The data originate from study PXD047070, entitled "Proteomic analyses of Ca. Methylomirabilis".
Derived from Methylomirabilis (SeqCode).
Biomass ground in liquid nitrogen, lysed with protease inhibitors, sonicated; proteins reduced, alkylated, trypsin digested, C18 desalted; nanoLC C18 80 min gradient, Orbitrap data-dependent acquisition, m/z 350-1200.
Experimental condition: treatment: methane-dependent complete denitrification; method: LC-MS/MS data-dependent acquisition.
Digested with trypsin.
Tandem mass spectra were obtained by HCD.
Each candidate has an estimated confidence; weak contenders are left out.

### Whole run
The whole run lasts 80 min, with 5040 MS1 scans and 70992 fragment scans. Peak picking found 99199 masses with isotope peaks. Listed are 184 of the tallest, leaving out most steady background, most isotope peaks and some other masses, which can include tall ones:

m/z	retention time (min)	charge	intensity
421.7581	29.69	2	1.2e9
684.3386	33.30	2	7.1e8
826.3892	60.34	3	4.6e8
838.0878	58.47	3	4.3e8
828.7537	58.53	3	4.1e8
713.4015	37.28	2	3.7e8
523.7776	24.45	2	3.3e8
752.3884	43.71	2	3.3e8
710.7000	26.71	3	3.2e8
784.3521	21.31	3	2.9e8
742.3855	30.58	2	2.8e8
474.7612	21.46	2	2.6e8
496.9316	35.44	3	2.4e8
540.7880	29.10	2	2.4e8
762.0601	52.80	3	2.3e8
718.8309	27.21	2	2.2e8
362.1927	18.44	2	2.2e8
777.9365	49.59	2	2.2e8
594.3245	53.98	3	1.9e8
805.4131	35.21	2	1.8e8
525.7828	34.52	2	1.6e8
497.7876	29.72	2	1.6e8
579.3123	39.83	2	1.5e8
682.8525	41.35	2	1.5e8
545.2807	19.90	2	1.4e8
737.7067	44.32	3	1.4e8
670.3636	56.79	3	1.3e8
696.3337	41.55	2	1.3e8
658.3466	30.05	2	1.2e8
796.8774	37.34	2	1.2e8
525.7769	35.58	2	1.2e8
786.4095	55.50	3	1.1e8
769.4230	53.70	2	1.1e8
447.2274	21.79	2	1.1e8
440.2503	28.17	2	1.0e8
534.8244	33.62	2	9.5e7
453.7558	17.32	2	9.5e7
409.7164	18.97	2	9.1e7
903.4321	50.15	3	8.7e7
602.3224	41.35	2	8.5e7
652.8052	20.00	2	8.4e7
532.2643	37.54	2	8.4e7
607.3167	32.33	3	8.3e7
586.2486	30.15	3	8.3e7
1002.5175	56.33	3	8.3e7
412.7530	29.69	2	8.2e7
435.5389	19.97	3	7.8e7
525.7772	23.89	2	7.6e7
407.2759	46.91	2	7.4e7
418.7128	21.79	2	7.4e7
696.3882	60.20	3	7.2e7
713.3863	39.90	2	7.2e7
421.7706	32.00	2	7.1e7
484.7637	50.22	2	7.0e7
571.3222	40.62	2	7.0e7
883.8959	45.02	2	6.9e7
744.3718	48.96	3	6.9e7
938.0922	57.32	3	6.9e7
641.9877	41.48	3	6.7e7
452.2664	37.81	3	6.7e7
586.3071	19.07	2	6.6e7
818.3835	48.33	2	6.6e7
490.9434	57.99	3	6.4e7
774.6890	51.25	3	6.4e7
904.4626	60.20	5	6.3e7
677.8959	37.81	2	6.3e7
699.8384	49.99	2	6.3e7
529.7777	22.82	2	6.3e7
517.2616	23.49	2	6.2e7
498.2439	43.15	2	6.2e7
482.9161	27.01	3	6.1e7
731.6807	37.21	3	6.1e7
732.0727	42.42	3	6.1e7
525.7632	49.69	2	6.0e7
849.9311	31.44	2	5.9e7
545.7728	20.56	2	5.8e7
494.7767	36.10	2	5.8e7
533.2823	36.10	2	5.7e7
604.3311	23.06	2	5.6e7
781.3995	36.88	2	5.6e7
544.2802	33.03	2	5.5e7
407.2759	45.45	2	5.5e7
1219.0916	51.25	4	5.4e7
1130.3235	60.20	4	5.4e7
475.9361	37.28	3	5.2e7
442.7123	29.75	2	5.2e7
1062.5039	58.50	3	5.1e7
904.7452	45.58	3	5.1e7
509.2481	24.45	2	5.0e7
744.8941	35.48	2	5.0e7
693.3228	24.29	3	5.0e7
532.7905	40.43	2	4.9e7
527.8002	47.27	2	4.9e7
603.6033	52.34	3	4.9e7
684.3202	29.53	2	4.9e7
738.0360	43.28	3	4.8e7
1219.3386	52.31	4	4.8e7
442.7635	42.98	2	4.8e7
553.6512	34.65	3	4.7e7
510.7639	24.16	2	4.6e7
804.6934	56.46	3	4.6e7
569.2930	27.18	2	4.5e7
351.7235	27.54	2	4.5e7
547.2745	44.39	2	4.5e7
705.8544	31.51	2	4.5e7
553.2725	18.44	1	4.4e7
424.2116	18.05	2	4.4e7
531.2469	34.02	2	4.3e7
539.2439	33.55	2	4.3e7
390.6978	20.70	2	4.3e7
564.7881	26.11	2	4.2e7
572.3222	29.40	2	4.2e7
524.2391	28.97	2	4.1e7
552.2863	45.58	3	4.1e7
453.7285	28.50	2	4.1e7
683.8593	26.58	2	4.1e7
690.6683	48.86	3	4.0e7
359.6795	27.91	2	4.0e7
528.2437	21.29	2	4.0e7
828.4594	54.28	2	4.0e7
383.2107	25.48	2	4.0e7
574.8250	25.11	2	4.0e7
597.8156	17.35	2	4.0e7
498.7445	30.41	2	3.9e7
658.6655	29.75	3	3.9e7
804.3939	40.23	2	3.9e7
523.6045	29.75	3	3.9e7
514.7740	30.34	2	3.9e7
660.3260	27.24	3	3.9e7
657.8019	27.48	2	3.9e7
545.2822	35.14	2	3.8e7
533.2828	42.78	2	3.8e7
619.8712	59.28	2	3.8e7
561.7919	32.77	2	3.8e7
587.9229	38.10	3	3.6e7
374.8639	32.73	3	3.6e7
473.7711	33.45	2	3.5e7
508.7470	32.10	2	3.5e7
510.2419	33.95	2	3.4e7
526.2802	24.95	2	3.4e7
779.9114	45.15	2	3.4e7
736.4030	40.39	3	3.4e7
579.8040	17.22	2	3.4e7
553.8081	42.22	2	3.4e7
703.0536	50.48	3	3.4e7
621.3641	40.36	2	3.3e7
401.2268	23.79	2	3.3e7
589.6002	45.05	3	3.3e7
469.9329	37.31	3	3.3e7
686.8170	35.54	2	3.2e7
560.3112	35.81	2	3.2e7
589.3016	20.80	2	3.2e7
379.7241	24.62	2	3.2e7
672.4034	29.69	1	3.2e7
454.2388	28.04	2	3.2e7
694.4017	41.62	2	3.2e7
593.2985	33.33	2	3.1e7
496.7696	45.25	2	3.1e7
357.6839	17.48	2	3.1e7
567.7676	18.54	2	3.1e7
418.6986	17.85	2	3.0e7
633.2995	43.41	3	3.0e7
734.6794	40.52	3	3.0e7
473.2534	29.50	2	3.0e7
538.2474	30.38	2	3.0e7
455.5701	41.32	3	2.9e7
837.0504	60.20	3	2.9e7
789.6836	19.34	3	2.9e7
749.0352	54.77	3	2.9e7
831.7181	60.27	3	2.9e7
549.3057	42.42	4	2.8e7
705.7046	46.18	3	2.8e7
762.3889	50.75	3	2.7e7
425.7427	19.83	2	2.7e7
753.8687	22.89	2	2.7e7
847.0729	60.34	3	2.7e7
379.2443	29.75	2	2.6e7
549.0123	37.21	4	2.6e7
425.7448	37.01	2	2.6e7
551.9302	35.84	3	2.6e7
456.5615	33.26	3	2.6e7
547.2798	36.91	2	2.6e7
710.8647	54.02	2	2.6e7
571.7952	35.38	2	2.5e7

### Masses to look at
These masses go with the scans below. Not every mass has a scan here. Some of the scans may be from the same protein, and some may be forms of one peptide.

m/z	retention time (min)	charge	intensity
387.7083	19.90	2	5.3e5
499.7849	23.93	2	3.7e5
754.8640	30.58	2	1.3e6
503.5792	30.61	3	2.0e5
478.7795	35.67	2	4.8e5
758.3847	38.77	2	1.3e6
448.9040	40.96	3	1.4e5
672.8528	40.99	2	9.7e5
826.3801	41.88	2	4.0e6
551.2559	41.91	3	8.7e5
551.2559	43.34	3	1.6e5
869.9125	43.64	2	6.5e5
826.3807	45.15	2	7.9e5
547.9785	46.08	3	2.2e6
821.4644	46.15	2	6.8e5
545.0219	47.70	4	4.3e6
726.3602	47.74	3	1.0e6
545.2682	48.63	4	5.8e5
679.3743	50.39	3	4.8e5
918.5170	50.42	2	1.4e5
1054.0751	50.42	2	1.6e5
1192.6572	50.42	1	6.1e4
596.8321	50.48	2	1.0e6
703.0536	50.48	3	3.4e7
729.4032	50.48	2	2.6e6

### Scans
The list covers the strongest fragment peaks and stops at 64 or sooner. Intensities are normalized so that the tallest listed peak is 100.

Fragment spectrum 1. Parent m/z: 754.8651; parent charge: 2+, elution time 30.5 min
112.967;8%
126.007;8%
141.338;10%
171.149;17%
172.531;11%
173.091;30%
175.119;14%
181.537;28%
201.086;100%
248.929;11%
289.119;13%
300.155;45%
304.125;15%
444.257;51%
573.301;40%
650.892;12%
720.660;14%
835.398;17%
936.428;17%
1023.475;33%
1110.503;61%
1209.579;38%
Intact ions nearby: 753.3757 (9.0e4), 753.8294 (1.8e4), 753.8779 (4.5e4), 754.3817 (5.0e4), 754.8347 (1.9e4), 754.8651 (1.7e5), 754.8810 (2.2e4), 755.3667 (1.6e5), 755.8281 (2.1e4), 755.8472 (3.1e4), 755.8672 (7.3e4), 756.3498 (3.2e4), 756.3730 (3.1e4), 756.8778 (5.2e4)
Top candidate: AEVVSSTFDEPATR
Certainty: secure, 99%
Protein: Transcription termination factor Rho (rho, D5MI08, Methylomirabilis oxygeniifera)
Peaks accounted for: 175.119 is y1+ | 444.257 is y4+ | 573.301 is y5+ | 835.398 is y7+ | 1023.475 is y9+ | 1110.503 is y10+ | 1209.579 is y11+ | 201.086 is b2+ | 300.155 is b3+ | 936.428 is b9+ | 173.091 is a2+

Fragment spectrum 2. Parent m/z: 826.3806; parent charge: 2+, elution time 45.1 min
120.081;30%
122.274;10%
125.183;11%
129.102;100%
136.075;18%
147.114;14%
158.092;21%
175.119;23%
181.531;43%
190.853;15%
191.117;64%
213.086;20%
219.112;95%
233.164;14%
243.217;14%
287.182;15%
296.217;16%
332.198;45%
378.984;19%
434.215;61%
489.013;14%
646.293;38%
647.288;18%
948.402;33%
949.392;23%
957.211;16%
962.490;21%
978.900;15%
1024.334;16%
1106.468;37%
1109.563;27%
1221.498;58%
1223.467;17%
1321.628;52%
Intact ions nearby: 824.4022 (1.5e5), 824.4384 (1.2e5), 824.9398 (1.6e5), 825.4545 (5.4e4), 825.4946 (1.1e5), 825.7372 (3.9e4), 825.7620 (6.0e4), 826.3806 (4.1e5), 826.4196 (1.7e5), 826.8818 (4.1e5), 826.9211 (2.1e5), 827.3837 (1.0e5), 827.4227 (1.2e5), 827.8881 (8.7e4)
Top candidate: AFIVN[Deamidated]GTGGGM[Oxidation]PDWGR
Certainty: uncertain, 50%
Protein: Nitrite reductase, cytochrome cd1 type (nirS, D5MIV5, Methylomirabilis oxygeniifera), if the peptide is right
Peaks accounted for: 175.119 is y1+ | 948.402 is y9+ | 1106.468 is y11+ | 1221.498 is y12+ | 219.112 is b2+ | 332.198 is b3+ | 158.092 is y1-NH3+ | 191.117 is a2+ | 120.081 is imm. F

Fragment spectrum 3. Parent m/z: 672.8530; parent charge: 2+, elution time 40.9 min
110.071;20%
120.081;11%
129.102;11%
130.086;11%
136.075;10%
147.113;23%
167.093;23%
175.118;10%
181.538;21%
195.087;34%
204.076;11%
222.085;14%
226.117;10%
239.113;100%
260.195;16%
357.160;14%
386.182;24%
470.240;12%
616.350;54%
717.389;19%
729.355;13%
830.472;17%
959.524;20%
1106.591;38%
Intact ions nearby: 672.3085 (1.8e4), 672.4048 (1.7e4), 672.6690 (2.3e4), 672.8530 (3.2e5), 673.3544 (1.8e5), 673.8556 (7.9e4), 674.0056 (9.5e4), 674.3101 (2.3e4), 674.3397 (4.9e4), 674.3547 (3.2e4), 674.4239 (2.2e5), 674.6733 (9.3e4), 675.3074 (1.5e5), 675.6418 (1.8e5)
Top candidate: THFELTPAGMIK
Certainty: secure, 99%
Protein: S-adenosylmethionine synthase (metK, D5MJ08, Methylomirabilis oxygeniifera)
Peaks accounted for: 147.113 is y1+ | 260.195 is y2+ | 616.350 is y6+ | 717.389 is y7+ | 830.472 is y8+ | 959.524 is y9+ | 1106.591 is y10+ | 239.113 is b2+ | 386.182 is b3+ | 729.355 is b6+ | 129.102 is y1-H2O+ | 130.086 is y1-NH3+ | 226.117 is internal PAG | 357.160 is internal PAGM | 470.240 is internal PAGMI | 110.071 is imm. H | 120.081 is imm. F

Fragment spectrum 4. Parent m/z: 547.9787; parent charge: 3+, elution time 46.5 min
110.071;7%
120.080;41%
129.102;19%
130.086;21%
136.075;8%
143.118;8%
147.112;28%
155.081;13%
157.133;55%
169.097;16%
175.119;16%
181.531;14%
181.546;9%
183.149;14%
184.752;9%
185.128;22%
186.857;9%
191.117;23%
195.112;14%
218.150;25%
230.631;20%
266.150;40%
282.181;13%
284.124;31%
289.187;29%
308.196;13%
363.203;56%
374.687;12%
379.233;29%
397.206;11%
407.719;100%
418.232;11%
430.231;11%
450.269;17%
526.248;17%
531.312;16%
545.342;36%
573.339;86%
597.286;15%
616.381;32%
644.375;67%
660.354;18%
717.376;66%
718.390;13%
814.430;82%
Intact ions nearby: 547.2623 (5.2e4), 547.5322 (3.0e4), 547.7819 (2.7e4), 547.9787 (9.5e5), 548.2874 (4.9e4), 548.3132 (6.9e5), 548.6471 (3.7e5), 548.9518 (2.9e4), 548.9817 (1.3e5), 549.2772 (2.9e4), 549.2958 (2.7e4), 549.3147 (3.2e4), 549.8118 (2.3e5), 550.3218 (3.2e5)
Top candidate: ALPPAPPLAPGELEAAK
Certainty: secure, 99%
Protein: Nitrite reductase, cytochrome cd1 type (nirS, D5MIV5, Methylomirabilis oxygeniifera)
Peaks accounted for: 147.112 is y1+ | 218.150 is y2+ | 289.187 is y3+ | 418.232 is y4+ | 531.312 is y5+ | 660.354 is y6+ | 717.376 is y7+ | 814.430 is y8+ | 407.719 is y8++ | 185.128 is b2+ | 282.181 is b3+ | 379.233 is b4+ | 450.269 is b5+ | 644.375 is b7+ | 129.102 is y1-H2O+ | 130.086 is y1-NH3+ | 157.133 is a2+ | 616.381 is a7+ | 155.081 is internal PG | 169.097 is internal PA | 195.112 is internal PP | 266.150 is internal PPA | 284.124 is internal PGE | 308.196 is internal LPP | 363.203 is internal PPAP | 397.206 is internal PGEL | 526.248 is internal PGELE | 573.339 is internal PPAPPL | 597.286 is internal PGELEA

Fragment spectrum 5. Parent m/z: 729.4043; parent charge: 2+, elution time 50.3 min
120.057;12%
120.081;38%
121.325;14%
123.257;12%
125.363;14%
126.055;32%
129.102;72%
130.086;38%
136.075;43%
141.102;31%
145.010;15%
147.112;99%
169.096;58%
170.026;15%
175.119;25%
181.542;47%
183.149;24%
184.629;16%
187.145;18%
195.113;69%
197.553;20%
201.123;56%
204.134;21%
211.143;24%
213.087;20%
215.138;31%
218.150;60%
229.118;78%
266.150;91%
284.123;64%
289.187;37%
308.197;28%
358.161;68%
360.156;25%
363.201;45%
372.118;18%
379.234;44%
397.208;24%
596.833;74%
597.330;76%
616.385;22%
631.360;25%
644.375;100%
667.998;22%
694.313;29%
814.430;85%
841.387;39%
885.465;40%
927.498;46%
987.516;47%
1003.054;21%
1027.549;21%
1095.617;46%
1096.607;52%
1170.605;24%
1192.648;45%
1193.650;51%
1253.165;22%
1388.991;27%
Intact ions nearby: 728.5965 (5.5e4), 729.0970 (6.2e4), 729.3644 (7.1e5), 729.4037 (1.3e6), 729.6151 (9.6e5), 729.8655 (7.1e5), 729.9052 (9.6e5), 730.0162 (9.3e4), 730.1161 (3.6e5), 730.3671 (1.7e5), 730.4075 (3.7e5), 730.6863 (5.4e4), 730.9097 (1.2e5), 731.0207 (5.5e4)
Relative to scan 4, this peptide measures about 184.12 Da lighter. Shared peaks include scan 4's y1+, y2+, y3+ and y8+. Shifted by that mass: scan 4's b4+ to 195.113 (b2+ here), b5+ to 266.150 (b3+ here).
Top candidate: PPAPPLAPGELEAAK
Certainty: secure, 99%
Protein: Nitrite reductase, cytochrome cd1 type (nirS, D5MIV5, Methylomirabilis oxygeniifera)
Peaks accounted for: 147.112 is y1+ | 218.150 is y2+ | 289.187 is y3+ | 814.430 is y8+ | 885.465 is y9+ | 1095.617 is y11+ | 1192.648 is y12+ | 596.833 is y12++ | 195.113 is b2+ | 266.150 is b3+ | 363.201 is b4+ | 644.375 is b7+ | 927.498 is b10+ | 129.102 is y1-H2O+ | 130.086 is y1-NH3+ | 201.123 is y2-NH3+ | 616.385 is a7+ | 284.123 is internal PGE | 308.197 is internal PPL | 379.234 is internal APPL | 397.208 is internal PGEL | 597.330 is y12++ isotope | 1193.650 is y12+ isotope

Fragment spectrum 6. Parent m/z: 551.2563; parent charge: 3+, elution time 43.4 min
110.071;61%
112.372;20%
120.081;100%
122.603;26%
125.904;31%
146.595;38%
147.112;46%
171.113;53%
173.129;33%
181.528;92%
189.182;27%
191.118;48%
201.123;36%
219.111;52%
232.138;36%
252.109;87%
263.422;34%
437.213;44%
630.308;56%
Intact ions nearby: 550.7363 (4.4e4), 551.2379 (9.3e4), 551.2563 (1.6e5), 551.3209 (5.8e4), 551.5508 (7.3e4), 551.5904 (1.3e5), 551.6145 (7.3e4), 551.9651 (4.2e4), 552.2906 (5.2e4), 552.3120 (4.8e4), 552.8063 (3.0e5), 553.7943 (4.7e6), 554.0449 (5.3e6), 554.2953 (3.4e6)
Top candidate: AFIVN[Deamidated]GTGGGM[Oxidation]PDWGR
Certainty: outside chance, 25%
Protein: Nitrite reductase, cytochrome cd1 type (nirS, D5MIV5, Methylomirabilis oxygeniifera), if the peptide is right
Peaks accounted for: 232.138 is y2+ | 630.308 is y5+ | 219.111 is b2+ | 191.118 is a2+ | 120.081 is imm. F

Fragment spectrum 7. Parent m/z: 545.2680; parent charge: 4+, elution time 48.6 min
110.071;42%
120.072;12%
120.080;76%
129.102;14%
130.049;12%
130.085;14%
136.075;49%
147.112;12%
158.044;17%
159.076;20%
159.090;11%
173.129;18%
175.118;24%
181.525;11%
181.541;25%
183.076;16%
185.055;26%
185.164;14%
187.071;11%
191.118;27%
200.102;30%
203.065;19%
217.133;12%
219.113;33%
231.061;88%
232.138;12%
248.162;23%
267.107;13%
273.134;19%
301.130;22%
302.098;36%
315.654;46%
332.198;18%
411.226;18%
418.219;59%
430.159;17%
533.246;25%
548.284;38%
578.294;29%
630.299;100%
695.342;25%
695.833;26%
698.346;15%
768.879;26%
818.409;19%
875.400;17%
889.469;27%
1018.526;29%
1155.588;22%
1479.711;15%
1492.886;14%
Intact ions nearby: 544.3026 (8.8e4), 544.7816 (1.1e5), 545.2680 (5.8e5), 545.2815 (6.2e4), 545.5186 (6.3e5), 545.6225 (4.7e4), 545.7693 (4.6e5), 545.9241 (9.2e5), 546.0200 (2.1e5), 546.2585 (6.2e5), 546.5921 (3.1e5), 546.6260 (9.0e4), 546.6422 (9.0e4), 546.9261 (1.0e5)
Top candidate: LN[Deamidated]DAQVFAYHELIDHYTK
Certainty: probable, 85%
Other contenders: LNDAQ[Deamidated]VFAYHELIDHYTK [outside chance, 5%]
Protein: Nitric-oxide reductase (MELA_02434, A0A564ZL33, Candidatus Methylomirabilis)
Fragments explained for the leading candidate: 147.112 is y1+ | 248.162 is y2+ | 411.226 is y3+ | 548.284 is y4+ | 889.469 is y7+ | 1018.526 is y8+ | 1155.588 is y9+ | 578.294 is y9++ | 695.342 is y11++ | 768.879 is y12++ | 818.409 is y13++ | 129.102 is y1-H2O+ | 130.085 is y1-NH3+ | 875.400 is b15-H2O++ | 302.098 is internal N[Deamidated]DA | 430.159 is internal N[Deamidated]DAQ | 110.071 is imm. H | 120.080 is imm. F | 136.075 is imm. Y

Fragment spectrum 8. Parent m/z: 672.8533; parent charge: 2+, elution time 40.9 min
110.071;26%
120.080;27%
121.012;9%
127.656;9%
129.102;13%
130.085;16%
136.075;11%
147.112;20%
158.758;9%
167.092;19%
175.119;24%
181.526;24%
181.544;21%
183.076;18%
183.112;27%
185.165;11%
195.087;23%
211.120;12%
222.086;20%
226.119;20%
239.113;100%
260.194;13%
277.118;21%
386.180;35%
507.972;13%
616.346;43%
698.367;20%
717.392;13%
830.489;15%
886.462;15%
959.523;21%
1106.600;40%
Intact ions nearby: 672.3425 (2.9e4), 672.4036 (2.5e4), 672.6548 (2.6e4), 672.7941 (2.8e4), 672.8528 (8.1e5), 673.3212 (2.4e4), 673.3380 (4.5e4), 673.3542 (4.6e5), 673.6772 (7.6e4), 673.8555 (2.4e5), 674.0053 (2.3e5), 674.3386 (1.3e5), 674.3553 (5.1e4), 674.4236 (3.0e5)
The same precursor as scan 3 and at about the same time. Shared peaks include that scan's b3+, y1+, y2+, y6+, y7+, y8+, y9+ and y10+.
Top candidate: THFELTPAGMIK
Certainty: secure, 99%
Protein: S-adenosylmethionine synthase (metK, D5MJ08, Methylomirabilis oxygeniifera)
Peaks accounted for: 147.112 is y1+ | 260.194 is y2+ | 616.346 is y6+ | 717.392 is y7+ | 830.489 is y8+ | 959.523 is y9+ | 1106.600 is y10+ | 239.113 is b2+ | 386.180 is b3+ | 129.102 is y1-H2O+ | 130.085 is y1-NH3+ | 211.120 is a2+ | 226.119 is internal PAG | 277.118 is internal FE | 110.071 is imm. H | 120.080 is imm. F

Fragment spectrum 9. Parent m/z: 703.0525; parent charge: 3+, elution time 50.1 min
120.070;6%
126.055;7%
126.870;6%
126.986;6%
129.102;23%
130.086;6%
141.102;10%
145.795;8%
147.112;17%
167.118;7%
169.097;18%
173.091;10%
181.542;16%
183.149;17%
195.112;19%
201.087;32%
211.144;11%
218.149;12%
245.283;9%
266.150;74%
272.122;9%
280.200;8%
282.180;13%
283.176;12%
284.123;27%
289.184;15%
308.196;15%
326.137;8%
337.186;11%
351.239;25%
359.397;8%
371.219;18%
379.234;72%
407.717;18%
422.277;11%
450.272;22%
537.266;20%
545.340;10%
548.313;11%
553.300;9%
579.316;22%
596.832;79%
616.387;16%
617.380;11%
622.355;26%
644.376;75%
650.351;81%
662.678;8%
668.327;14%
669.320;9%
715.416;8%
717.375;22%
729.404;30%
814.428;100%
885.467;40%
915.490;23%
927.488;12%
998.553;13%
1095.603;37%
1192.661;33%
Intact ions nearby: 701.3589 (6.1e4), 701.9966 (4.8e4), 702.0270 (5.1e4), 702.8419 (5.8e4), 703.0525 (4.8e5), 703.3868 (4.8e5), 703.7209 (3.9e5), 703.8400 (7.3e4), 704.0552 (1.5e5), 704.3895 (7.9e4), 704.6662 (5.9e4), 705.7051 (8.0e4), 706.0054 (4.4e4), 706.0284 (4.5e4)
Against scan 4, the neutral mass is about 465.22 Da heavier. Recurring here: scan 4's y1+, y2+, y3+, y7+, y8+ and y8++. Moved by the same mass: that scan's b2+ to 650.351 (b7+ here), b5+ to 915.490 (b10+ here).
Top candidate: AEAPPALPPAPPLAPGELEAAK
Certainty: secure, 99%
Protein: Nitrite reductase, cytochrome cd1 type (nirS, D5MIV5, Methylomirabilis oxygeniifera)
Peaks accounted for: 147.112 is y1+ | 218.149 is y2+ | 289.184 is y3+ | 717.375 is y7+ | 814.428 is y8+ | 407.717 is y8++ | 885.467 is y9+ | 998.553 is y10+ | 1095.603 is y11+ | 548.313 is y11++ | 1192.661 is y12+ | 596.832 is y12++ | 729.404 is y15++ | 201.087 is b2+ | 272.122 is b3+ | 537.266 is b6+ | 650.351 is b7+ | 915.490 is b10+ | 129.102 is y1-H2O+ | 130.086 is y1-NH3+ | 173.091 is a2+ | 622.355 is a7+ | 141.102 is internal AP-CO | 167.118 is internal PP-CO | 169.097 is internal AP | 183.149 is internal LP-CO | 195.112 is internal PP | 211.144 is internal LP | 266.150 is internal APP | 282.180 is internal PAL | 284.123 is internal PGE | 308.196 is internal LPP | 337.186 is internal APPA | 379.234 is internal PPAL

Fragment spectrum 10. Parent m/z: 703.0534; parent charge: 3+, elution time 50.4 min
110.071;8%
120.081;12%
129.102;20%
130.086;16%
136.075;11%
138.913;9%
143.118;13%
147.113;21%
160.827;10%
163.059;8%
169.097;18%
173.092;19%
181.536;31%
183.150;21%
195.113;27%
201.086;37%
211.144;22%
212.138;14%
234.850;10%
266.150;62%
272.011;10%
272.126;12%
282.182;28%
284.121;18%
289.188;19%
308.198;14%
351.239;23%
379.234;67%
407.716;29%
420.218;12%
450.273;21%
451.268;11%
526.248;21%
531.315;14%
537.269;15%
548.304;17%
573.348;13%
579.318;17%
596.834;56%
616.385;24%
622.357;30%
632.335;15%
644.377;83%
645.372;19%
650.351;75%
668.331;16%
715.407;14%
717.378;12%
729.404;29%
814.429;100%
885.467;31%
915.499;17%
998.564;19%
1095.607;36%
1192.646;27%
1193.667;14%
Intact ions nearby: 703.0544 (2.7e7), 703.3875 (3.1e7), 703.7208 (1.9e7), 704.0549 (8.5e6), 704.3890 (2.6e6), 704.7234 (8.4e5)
Same precursor as scan 9 and at about the same time. Recurring here: that scan's y8++, y9+, y10+, y11+, y11++, y12+, y12++ and y15++.
Top candidate: AEAPPALPPAPPLAPGELEAAK
Certainty: secure, 99%
Protein: Nitrite reductase, cytochrome cd1 type (nirS, D5MIV5, Methylomirabilis oxygeniifera)
Peaks accounted for: 147.113 is y1+ | 289.188 is y3+ | 531.315 is y5+ | 717.378 is y7+ | 814.429 is y8+ | 407.716 is y8++ | 885.467 is y9+ | 998.564 is y10+ | 1095.607 is y11+ | 548.304 is y11++ | 1192.646 is y12+ | 596.834 is y12++ | 729.404 is y15++ | 201.086 is b2+ | 272.126 is b3+ | 537.269 is b6+ | 650.351 is b7+ | 915.499 is b10+ | 129.102 is y1-H2O+ | 130.086 is y1-NH3+ | 632.335 is b7-H2O+ | 173.092 is a2+ | 622.357 is a7+ | 169.097 is internal AP | 183.150 is internal LP-CO | 195.113 is internal PP | 211.144 is internal LP | 266.150 is internal APP | 282.182 is internal PAL | 308.198 is internal LPP | 379.234 is internal PPAL | 526.248 is internal PGELE

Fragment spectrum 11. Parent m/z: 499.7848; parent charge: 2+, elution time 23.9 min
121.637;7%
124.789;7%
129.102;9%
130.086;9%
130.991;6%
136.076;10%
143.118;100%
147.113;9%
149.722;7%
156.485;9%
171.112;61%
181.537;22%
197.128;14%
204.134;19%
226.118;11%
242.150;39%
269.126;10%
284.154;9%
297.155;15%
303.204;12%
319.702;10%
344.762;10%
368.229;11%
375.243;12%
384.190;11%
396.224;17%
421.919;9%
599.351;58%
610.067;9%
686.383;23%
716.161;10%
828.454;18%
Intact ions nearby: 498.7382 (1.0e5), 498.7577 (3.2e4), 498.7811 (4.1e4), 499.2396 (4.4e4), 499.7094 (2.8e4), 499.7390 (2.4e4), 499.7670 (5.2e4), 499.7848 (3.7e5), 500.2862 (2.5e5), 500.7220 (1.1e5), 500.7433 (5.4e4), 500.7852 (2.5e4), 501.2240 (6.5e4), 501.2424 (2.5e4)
Top candidate: GLAASPGAAVGK
Certainty: secure, 99%
Protein: Pyruvate, phosphate dikinase (MELA_01454, A0A564ZKJ7, Candidatus Methylomirabilis)
Peaks accounted for: 147.113 is y1+ | 204.134 is y2+ | 303.204 is y3+ | 599.351 is y7+ | 686.383 is y8+ | 828.454 is y10+ | 171.112 is b2+ | 242.150 is b3+ | 129.102 is y1-H2O+ | 130.086 is y1-NH3+ | 143.118 is a2+ | 226.118 is internal PGA | 297.155 is internal PGAA | 396.224 is internal PGAAV

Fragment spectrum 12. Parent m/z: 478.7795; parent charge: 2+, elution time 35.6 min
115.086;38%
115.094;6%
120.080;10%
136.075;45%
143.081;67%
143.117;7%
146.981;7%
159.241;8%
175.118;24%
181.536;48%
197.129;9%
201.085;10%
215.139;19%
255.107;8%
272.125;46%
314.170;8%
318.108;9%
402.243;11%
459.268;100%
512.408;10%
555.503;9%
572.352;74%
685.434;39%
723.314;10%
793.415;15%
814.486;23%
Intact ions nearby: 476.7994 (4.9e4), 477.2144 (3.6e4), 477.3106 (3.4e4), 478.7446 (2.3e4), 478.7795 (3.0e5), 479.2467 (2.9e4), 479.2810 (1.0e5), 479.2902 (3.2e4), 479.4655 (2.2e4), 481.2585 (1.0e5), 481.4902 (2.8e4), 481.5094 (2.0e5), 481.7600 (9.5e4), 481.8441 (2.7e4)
Top candidate: AAELLGINR
Certainty: secure, 99%
Protein: DNA-binding transcriptional regulator NtrC (DAMO_0860, D5MM35, Methylomirabilis oxygeniifera)
Peaks accounted for: 175.118 is y1+ | 402.243 is y3+ | 459.268 is y4+ | 572.352 is y5+ | 685.434 is y6+ | 814.486 is y7+ | 143.081 is b2+ | 272.125 is b3+ | 115.086 is a2+ | 201.085 is internal AE | 314.170 is internal AEL

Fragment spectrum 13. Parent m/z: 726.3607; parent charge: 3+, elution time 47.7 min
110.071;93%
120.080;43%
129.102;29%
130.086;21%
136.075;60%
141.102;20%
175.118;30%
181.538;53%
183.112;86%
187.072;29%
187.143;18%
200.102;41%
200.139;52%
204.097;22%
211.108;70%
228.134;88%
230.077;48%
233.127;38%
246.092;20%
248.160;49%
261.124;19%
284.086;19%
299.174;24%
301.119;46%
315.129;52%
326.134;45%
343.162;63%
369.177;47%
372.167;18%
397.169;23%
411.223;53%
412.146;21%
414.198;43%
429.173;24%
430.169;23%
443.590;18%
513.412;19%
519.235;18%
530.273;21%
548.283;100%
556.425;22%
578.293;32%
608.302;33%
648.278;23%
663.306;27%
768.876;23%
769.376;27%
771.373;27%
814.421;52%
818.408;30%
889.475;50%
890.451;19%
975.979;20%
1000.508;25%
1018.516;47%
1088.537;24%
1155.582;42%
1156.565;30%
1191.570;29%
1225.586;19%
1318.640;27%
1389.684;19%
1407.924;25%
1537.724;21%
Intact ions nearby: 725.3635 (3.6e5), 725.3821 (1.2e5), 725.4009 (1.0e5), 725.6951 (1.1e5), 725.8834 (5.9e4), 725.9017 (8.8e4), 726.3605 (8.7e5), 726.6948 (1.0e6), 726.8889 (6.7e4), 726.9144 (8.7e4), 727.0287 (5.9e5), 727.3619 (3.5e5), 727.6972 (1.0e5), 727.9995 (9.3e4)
Relative to scan 7, this peptide measures about 0.98 Da lighter. Recurring here: that scan's y3+, y4+, y7+, y8+, y9+, y9++, y12++ and y13++.
Top candidate: LNDAQVFAYHELIDHYTK
Certainty: secure, 99%
Protein: Nitric-oxide reductase (MELA_02434, A0A564ZL33, Candidatus Methylomirabilis)
Peaks accounted for: 248.160 is y2+ | 411.223 is y3+ | 548.283 is y4+ | 663.306 is y5+ | 889.475 is y7+ | 1018.516 is y8+ | 1155.582 is y9+ | 578.293 is y9++ | 1318.640 is y10+ | 1389.684 is y11+ | 768.876 is y12++ | 818.408 is y13++ | 228.134 is b2+ | 343.162 is b3+ | 414.198 is b4+ | 129.102 is y1-H2O+ | 130.086 is y1-NH3+ | 530.273 is y4-H2O+ | 1000.508 is y8-H2O+ | 211.108 is b2-NH3+ | 326.134 is b3-NH3+ | 397.169 is b4-NH3+ | 771.373 is b7-NH3+ | 200.139 is a2+ | 187.072 is internal DA | 200.102 is internal AQ | 230.077 is internal ND | 315.129 is internal DAQ | 372.167 is internal AYH | 429.173 is internal NDAQ | 430.169 is internal YHE | 519.235 is internal FAYH | 110.071 is imm. H | 120.080 is imm. F | 136.075 is imm. Y | 769.376 is y12++ isotope

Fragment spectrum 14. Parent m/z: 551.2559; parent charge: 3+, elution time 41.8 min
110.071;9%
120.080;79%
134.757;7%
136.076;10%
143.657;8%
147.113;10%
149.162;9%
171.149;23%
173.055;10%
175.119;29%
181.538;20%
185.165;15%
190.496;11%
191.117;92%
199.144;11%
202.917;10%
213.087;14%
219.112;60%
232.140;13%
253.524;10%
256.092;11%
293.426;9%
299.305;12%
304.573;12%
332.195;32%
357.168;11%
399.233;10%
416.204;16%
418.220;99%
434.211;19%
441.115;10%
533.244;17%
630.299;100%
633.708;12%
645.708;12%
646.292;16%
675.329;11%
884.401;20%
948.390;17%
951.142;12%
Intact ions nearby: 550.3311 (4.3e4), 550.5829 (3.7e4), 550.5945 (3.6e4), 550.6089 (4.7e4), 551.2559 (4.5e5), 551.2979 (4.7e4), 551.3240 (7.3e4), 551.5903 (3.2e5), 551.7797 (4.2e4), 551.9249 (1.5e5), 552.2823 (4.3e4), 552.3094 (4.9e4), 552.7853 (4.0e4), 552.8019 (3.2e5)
Top candidate: AFIVN[Deamidated]GTGGGM[Oxidation]PDWGR
Certainty: probable, 90%
Protein: Nitrite reductase, cytochrome cd1 type (nirS, D5MIV5, Methylomirabilis oxygeniifera)
Peaks accounted for: 175.119 is y1+ | 232.140 is y2+ | 418.220 is y3+ | 533.244 is y4+ | 630.299 is y5+ | 948.390 is y9+ | 219.112 is b2+ | 332.195 is b3+ | 884.401 is y9-CH4SO+ | 191.117 is a2+ | 173.055 is internal N[Deamidated]G | 213.087 is internal PD | 120.080 is imm. F

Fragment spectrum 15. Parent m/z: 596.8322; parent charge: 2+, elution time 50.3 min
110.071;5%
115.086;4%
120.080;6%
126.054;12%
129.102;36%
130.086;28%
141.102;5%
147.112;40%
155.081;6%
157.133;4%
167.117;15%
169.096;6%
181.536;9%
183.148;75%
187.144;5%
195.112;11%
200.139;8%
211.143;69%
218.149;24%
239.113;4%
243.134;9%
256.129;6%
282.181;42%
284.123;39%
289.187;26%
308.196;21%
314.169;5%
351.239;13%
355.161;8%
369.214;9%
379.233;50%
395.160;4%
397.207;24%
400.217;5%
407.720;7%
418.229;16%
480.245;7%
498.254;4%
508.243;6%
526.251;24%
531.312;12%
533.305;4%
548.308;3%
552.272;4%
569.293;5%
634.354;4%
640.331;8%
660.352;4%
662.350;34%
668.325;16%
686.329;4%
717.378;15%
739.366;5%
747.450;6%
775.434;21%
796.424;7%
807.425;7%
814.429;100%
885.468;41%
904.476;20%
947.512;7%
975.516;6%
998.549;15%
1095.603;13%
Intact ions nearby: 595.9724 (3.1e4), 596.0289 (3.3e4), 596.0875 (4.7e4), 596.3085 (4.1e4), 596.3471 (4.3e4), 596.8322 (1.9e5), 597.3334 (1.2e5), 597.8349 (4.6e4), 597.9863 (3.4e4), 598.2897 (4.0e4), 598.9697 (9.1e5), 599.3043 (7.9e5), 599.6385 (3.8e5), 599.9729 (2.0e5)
Compared with scan 5, the neutral mass is about 265.14 Da lighter. The two peak together, so the shorter may have broken off the longer in the ion source. The peaks in common include scan 5's b2+, y1+, y2+, y3+, y8+, y9+ and y11+. Shifted by that mass: that scan's b7+ to 379.233 (b4+ here), b10+ to 662.350 (b7+ here).
Top candidate: PPLAPGELEAAK
Certainty: secure, 99%
Protein: Nitrite reductase, cytochrome cd1 type (nirS, D5MIV5, Methylomirabilis oxygeniifera)
Peaks accounted for: 147.112 is y1+ | 218.149 is y2+ | 289.187 is y3+ | 418.229 is y4+ | 531.312 is y5+ | 660.352 is y6+ | 717.378 is y7+ | 814.429 is y8+ | 407.720 is y8++ | 885.468 is y9+ | 998.549 is y10+ | 1095.603 is y11+ | 548.308 is y11++ | 195.112 is b2+ | 308.196 is b3+ | 379.233 is b4+ | 533.305 is b6+ | 662.350 is b7+ | 775.434 is b8+ | 904.476 is b9+ | 975.516 is b10+ | 129.102 is y1-H2O+ | 130.086 is y1-NH3+ | 200.139 is y2-H2O+ | 400.217 is y4-H2O+ | 796.424 is y8-H2O+ | 167.117 is a2+ | 351.239 is a4+ | 634.354 is a7+ | 947.512 is a10+ | 141.102 is internal AP-CO | 155.081 is internal PG | 169.096 is internal AP | 183.148 is internal PL-CO | 211.143 is internal PL | 243.134 is internal EL | 282.181 is internal PLA | 284.123 is internal PGE | 314.169 is internal LEA | 355.161 is internal APGE | 397.207 is internal PGEL | 526.251 is internal PGELE

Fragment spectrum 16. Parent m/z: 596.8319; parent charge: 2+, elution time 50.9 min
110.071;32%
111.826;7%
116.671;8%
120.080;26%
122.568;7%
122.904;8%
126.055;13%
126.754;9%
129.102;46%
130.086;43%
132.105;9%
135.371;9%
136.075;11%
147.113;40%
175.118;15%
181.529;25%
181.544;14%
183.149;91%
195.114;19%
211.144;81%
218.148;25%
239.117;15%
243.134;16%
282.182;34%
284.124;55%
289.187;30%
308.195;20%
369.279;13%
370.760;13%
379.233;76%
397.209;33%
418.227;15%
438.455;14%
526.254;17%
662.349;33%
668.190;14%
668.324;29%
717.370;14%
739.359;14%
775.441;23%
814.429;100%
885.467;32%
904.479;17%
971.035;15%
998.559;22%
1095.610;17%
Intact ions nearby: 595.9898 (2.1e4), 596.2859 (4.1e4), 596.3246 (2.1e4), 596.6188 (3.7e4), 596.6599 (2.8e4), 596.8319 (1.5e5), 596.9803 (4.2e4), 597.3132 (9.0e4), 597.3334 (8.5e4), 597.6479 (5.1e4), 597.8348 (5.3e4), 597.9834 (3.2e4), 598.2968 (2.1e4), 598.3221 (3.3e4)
The same precursor as scan 15. The peaks in common include scan 15's y2+, y3+, y4+, y7+, y8+, y9+, y10+ and y11+.
Top candidate: PPLAPGELEAAK
Certainty: secure, 99%
Protein: Nitrite reductase, cytochrome cd1 type (nirS, D5MIV5, Methylomirabilis oxygeniifera)
Peaks accounted for: 147.113 is y1+ | 218.148 is y2+ | 289.187 is y3+ | 418.227 is y4+ | 717.370 is y7+ | 814.429 is y8+ | 885.467 is y9+ | 998.559 is y10+ | 1095.610 is y11+ | 195.114 is b2+ | 308.195 is b3+ | 379.233 is b4+ | 662.349 is b7+ | 775.441 is b8+ | 904.479 is b9+ | 129.102 is y1-H2O+ | 130.086 is y1-NH3+ | 183.149 is internal PL-CO | 211.144 is internal PL | 243.134 is internal EL | 282.182 is internal PLA | 284.124 is internal PGE | 397.209 is internal PGEL | 526.254 is internal PGELE

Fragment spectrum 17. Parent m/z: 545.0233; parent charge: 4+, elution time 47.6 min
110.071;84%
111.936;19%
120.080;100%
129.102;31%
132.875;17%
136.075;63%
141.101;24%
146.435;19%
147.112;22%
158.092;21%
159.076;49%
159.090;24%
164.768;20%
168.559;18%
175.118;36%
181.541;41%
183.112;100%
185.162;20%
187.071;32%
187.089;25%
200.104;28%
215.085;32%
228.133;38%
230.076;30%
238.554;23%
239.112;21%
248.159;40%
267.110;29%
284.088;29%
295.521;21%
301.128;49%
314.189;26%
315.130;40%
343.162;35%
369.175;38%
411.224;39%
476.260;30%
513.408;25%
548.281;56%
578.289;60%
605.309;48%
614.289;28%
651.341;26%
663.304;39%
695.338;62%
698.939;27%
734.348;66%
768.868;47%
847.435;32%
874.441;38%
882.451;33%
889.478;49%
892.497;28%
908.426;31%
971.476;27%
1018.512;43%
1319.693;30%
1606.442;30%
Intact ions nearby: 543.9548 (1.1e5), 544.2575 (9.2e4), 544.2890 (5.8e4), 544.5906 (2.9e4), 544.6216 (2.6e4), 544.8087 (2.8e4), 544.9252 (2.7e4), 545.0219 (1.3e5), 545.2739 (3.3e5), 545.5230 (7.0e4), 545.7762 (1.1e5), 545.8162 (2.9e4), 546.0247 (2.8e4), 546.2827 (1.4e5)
Same neutral mass as scan 13, at another charge and at about the same time. The peaks in common include that scan's y2+, y3+, y4+, y5+, y7+, y8+, y9++ and y12++.
Top candidate: LNDAQVFAYHELIDHYTK
Certainty: secure, 99%
Protein: Nitric-oxide reductase (MELA_02434, A0A564ZL33, Candidatus Methylomirabilis)
Peaks accounted for: 147.112 is y1+ | 248.159 is y2+ | 411.224 is y3+ | 548.281 is y4+ | 663.304 is y5+ | 889.478 is y7+ | 1018.512 is y8+ | 578.289 is y9++ | 695.338 is y11++ | 768.868 is y12++ | 882.451 is y14++ | 228.133 is b2+ | 343.162 is b3+ | 129.102 is y1-H2O+ | 315.130 is internal DAQ | 110.071 is imm. H | 120.080 is imm. F | 136.075 is imm. Y

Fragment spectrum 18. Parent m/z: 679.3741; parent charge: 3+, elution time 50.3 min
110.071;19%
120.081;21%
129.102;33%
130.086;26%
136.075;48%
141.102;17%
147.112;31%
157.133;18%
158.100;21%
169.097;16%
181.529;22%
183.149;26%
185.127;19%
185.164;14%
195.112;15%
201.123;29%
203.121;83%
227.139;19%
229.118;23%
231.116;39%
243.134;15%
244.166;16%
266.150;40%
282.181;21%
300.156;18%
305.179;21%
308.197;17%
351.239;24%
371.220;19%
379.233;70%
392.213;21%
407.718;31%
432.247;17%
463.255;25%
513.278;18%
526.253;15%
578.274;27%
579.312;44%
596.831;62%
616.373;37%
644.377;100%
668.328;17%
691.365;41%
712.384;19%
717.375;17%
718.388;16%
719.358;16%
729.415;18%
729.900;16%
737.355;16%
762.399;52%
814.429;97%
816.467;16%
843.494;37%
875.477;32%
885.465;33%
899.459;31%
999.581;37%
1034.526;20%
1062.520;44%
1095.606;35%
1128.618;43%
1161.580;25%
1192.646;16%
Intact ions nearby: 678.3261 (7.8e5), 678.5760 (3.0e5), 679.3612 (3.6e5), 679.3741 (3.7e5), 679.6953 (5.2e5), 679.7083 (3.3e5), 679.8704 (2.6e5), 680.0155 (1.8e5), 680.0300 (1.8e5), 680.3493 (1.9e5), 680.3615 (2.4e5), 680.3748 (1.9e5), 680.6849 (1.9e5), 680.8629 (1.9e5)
Relative to scan 9, this peptide measures about 71.04 Da lighter. The peaks in common include that scan's y1+, y7+, y8+, y8++, y9+, y11+, y12+ and y12++. Shifted by that mass: scan 9's b7+ to 579.312 (b6+ here).
Top candidate: EAPPALPPAPPLAPGELEAAK
Certainty: probable, 90%
Protein: Nitrite reductase, cytochrome cd1 type (nirS, D5MIV5, Methylomirabilis oxygeniifera)
Peaks accounted for: 147.112 is y1+ | 717.375 is y7+ | 814.429 is y8+ | 407.718 is y8++ | 885.465 is y9+ | 1095.606 is y11+ | 1192.646 is y12+ | 596.831 is y12++ | 579.312 is b6+ | 129.102 is y1-H2O+ | 130.086 is y1-NH3+ | 201.123 is y2-NH3+ | 266.150 is internal APP | 282.181 is internal PAL | 300.156 is internal GEL | 308.197 is internal LPP | 379.233 is internal PPAL | 526.253 is internal PGELE

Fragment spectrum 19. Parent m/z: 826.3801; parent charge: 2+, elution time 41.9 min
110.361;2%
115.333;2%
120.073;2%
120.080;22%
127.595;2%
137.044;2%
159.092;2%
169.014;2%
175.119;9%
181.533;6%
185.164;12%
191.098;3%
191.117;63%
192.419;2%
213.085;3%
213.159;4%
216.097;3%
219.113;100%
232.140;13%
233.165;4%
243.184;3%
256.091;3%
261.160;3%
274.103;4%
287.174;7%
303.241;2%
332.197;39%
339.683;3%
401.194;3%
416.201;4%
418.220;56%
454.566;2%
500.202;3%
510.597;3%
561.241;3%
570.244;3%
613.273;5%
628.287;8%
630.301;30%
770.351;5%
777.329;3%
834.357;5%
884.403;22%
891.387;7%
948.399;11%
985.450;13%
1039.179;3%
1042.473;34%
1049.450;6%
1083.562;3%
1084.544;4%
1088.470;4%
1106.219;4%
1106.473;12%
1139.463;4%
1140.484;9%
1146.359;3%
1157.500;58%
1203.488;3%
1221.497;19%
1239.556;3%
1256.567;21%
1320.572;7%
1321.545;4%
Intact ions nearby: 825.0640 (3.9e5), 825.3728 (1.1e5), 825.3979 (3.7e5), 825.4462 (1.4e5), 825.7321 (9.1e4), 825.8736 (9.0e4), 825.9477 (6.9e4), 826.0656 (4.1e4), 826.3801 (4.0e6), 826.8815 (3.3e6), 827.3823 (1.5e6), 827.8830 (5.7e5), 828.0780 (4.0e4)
The same neutral mass as scan 14, at another charge and at about the same time. Recurring here: that scan's b2+, b3+, y1+, y2+, y3+, y5+ and y9+.
Top candidate: AFIVN[Deamidated]GTGGGM[Oxidation]PDWGR
Certainty: probable, 90%
Protein: Nitrite reductase, cytochrome cd1 type (nirS, D5MIV5, Methylomirabilis oxygeniifera)
Peaks accounted for: 175.119 is y1+ | 232.140 is y2+ | 418.220 is y3+ | 630.301 is y5+ | 777.329 is y6+ | 834.357 is y7+ | 891.387 is y8+ | 948.399 is y9+ | 1049.450 is y10+ | 1106.473 is y11+ | 1221.497 is y12+ | 1320.572 is y13+ | 219.113 is b2+ | 332.197 is b3+ | 401.194 is y3-NH3+ | 613.273 is y5-NH3+ | 884.403 is y9-CH4SO+ | 985.450 is y10-CH4SO+ | 1042.473 is y11-CH4SO+ | 1088.470 is y11-H2O+ | 1157.500 is y12-CH4SO+ | 1203.488 is y12-H2O+ | 1256.567 is y13-CH4SO+ | 191.117 is a2+ | 185.164 is internal IV-CO | 213.159 is internal IV | 216.097 is internal GTG | 233.165 is internal FI-CO | 256.091 is internal N[Deamidated]GT-H2O | 261.160 is internal FI | 274.103 is internal N[Deamidated]GT | 120.080 is imm. F | 159.092 is imm. W

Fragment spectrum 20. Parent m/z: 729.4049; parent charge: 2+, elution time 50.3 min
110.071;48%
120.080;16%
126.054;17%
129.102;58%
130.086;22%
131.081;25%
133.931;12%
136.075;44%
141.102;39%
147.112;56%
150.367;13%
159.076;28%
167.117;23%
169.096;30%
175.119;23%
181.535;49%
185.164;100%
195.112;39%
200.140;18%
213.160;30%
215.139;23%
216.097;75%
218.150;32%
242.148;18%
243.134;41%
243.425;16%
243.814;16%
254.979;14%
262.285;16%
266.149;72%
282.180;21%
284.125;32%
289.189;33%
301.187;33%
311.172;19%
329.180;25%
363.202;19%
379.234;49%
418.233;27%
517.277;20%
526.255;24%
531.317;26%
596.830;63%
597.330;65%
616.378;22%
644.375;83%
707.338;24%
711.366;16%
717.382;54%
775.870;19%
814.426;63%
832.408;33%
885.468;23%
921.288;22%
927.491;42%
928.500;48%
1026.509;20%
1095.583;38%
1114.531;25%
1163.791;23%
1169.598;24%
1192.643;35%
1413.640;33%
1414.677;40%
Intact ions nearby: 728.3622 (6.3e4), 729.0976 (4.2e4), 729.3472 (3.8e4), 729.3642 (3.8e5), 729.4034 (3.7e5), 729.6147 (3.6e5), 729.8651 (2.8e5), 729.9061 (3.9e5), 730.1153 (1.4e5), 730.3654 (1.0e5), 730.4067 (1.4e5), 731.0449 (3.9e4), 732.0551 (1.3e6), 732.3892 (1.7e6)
The same precursor as scan 5 and at about the same time. Recurring here: scan 5's b10+, y1+, y2+, y3+, y8+, y9+, y12+ and y12++.
Top candidate: PPAPPLAPGELEAAK
Certainty: secure, 99%
Protein: Nitrite reductase, cytochrome cd1 type (nirS, D5MIV5, Methylomirabilis oxygeniifera)
Peaks accounted for: 147.112 is y1+ | 218.150 is y2+ | 289.189 is y3+ | 418.233 is y4+ | 531.317 is y5+ | 717.382 is y7+ | 814.426 is y8+ | 885.468 is y9+ | 1192.643 is y12+ | 596.830 is y12++ | 195.112 is b2+ | 266.149 is b3+ | 363.202 is b4+ | 644.375 is b7+ | 927.491 is b10+ | 129.102 is y1-H2O+ | 130.086 is y1-NH3+ | 200.140 is y2-H2O+ | 167.117 is a2+ | 616.378 is a7+ | 282.180 is internal PLA | 284.125 is internal PGE | 379.234 is internal APPL | 597.330 is y12++ isotope | 928.500 is b10+ isotope

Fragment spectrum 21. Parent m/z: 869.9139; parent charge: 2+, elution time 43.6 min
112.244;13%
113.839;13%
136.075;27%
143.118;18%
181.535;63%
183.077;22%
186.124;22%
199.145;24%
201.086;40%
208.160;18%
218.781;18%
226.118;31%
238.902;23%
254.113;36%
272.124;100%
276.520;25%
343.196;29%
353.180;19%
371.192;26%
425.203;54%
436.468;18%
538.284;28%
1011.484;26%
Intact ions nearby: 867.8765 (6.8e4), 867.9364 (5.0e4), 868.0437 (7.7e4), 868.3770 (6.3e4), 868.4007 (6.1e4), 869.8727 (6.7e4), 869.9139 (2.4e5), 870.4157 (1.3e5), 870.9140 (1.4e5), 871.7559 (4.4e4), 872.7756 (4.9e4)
Top candidate: EAAVVEEGEWTIYDK
Certainty: probable, 90%
Protein: Nitric-oxide reductase (MELA_02434, A0A564ZL33, Candidatus Methylomirabilis)
Peaks accounted for: 425.203 is y3+ | 538.284 is y4+ | 1011.484 is y8+ | 201.086 is b2+ | 272.124 is b3+ | 371.192 is b4+ | 183.077 is b2-H2O+ | 254.113 is b3-H2O+ | 353.180 is b4-H2O+ | 343.196 is a4+ | 199.145 is internal VV | 136.075 is imm. Y

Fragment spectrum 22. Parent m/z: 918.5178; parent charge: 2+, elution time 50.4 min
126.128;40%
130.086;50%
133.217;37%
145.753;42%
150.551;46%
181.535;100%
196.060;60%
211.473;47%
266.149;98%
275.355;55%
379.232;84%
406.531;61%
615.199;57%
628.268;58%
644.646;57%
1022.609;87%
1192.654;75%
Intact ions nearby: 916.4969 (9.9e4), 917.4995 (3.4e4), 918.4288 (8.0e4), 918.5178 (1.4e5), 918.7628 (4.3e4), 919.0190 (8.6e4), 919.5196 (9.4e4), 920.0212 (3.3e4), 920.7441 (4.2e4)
Against scan 9, this peptide measures about 271.11 Da lighter. Shared peaks include that scan's y12+. Moved by the same mass: scan 9's b6+ to 266.149 (b3+ here), b7+ to 379.232 (b4+ here).
Top candidate: PPALPPAPPLAPGELEAAK
Certainty: uncertain, 60%
Protein: Nitrite reductase, cytochrome cd1 type (nirS, D5MIV5, Methylomirabilis oxygeniifera), if the peptide is right
Peaks accounted for: 1192.654 is y12+ | 266.149 is b3+ | 379.232 is b4+ | 1022.609 is b11+ | 130.086 is y1-NH3+

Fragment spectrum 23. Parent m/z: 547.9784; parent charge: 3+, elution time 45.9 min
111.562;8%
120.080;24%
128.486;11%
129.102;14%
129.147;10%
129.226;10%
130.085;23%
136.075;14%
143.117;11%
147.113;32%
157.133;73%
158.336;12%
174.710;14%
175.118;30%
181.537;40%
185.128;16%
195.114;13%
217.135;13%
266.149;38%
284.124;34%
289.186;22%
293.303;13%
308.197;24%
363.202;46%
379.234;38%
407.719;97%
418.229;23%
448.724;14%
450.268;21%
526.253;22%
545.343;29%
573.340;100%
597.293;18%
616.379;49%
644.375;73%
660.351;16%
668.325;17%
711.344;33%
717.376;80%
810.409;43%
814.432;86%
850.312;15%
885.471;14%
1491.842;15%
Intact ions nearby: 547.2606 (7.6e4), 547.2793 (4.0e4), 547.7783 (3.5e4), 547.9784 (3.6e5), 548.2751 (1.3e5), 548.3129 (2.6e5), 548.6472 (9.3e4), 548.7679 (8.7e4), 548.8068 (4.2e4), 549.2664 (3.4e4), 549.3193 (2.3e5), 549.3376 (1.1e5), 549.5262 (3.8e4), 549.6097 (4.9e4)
The same precursor as scan 4. Recurring here: scan 4's b7+, y1+, y3+, y4+, y6+, y7+, y8+ and y8++.
Top candidate: ALPPAPPLAPGELEAAK
Certainty: secure, 99%
Protein: Nitrite reductase, cytochrome cd1 type (nirS, D5MIV5, Methylomirabilis oxygeniifera)
Peaks accounted for: 147.113 is y1+ | 289.186 is y3+ | 418.229 is y4+ | 660.351 is y6+ | 717.376 is y7+ | 814.432 is y8+ | 407.719 is y8++ | 885.471 is y9+ | 185.128 is b2+ | 379.234 is b4+ | 450.268 is b5+ | 644.375 is b7+ | 129.102 is y1-H2O+ | 130.085 is y1-NH3+ | 157.133 is a2+ | 616.379 is a7+ | 195.114 is internal PP | 266.149 is internal PPA | 284.124 is internal PGE | 308.197 is internal LPP | 363.202 is internal PPAP | 526.253 is internal PGELE | 573.340 is internal PPAPPL

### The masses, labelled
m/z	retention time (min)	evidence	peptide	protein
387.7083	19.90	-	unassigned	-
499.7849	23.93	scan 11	GLAASPGAAVGK	Pyruvate, phosphate dikinase (A0A564ZKJ7)
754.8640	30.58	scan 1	AEVVSSTFDEPATR	rho
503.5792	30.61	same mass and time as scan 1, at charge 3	AEVVSSTFDEPATR	rho
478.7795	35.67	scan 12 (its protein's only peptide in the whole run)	AAELLGINR	DNA-binding transcriptional regulator NtrC (D5MM35) (rests on one peptide)
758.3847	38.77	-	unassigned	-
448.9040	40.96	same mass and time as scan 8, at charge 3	THFELTPAGMIK	metK
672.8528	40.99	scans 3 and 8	THFELTPAGMIK	metK
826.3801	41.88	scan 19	AFIVN[Deamidated]GTGGGM[Oxidation]PDWGR	nirS
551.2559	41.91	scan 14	AFIVN[Deamidated]GTGGGM[Oxidation]PDWGR	nirS
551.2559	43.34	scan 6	AFIVN[Deamidated]GTGGGM[Oxidation]PDWGR (only a guess)	nirS, if the peptide is right
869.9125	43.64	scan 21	EAAVVEEGEWTIYDK	Nitric-oxide reductase (A0A564ZL33)
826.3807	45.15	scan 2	AFIVN[Deamidated]GTGGGM[Oxidation]PDWGR (uncertain)	nirS, if the peptide is right
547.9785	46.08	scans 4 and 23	ALPPAPPLAPGELEAAK	nirS
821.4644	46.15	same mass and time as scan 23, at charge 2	ALPPAPPLAPGELEAAK	nirS
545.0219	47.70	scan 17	LNDAQVFAYHELIDHYTK	Nitric-oxide reductase (A0A564ZL33)
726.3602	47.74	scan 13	LNDAQVFAYHELIDHYTK	Nitric-oxide reductase (A0A564ZL33)
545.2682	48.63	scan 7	LN[Deamidated]DAQVFAYHELIDHYTK	Nitric-oxide reductase (A0A564ZL33)
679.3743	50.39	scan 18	EAPPALPPAPPLAPGELEAAK	nirS
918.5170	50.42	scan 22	PPALPPAPPLAPGELEAAK (uncertain)	nirS, if the peptide is right
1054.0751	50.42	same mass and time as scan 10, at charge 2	AEAPPALPPAPPLAPGELEAAK	nirS
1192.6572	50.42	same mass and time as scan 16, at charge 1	PPLAPGELEAAK	nirS
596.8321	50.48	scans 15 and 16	PPLAPGELEAAK	nirS
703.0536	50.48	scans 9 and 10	AEAPPALPPAPPLAPGELEAAK	nirS
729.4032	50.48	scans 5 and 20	PPAPPLAPGELEAAK	nirS

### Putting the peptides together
- Scans 4, 5, 9, 10, 14, 15, 16, 18, 19, 20 and 23: 6 peptides of Nitrite reductase, cytochrome cd1 type (nirS, D5MIV5, Methylomirabilis oxygeniifera). These scans cover residues 25-46 and 84-99 of its 546 residues. Scans 2, 6 and 22 may belong here too.
- Scans 7, 13, 17 and 21: 2 peptides of Nitric-oxide reductase (MELA_02434, A0A564ZL33, Candidatus Methylomirabilis). These scans cover residues 164-181 and 783-797 of its 813 residues.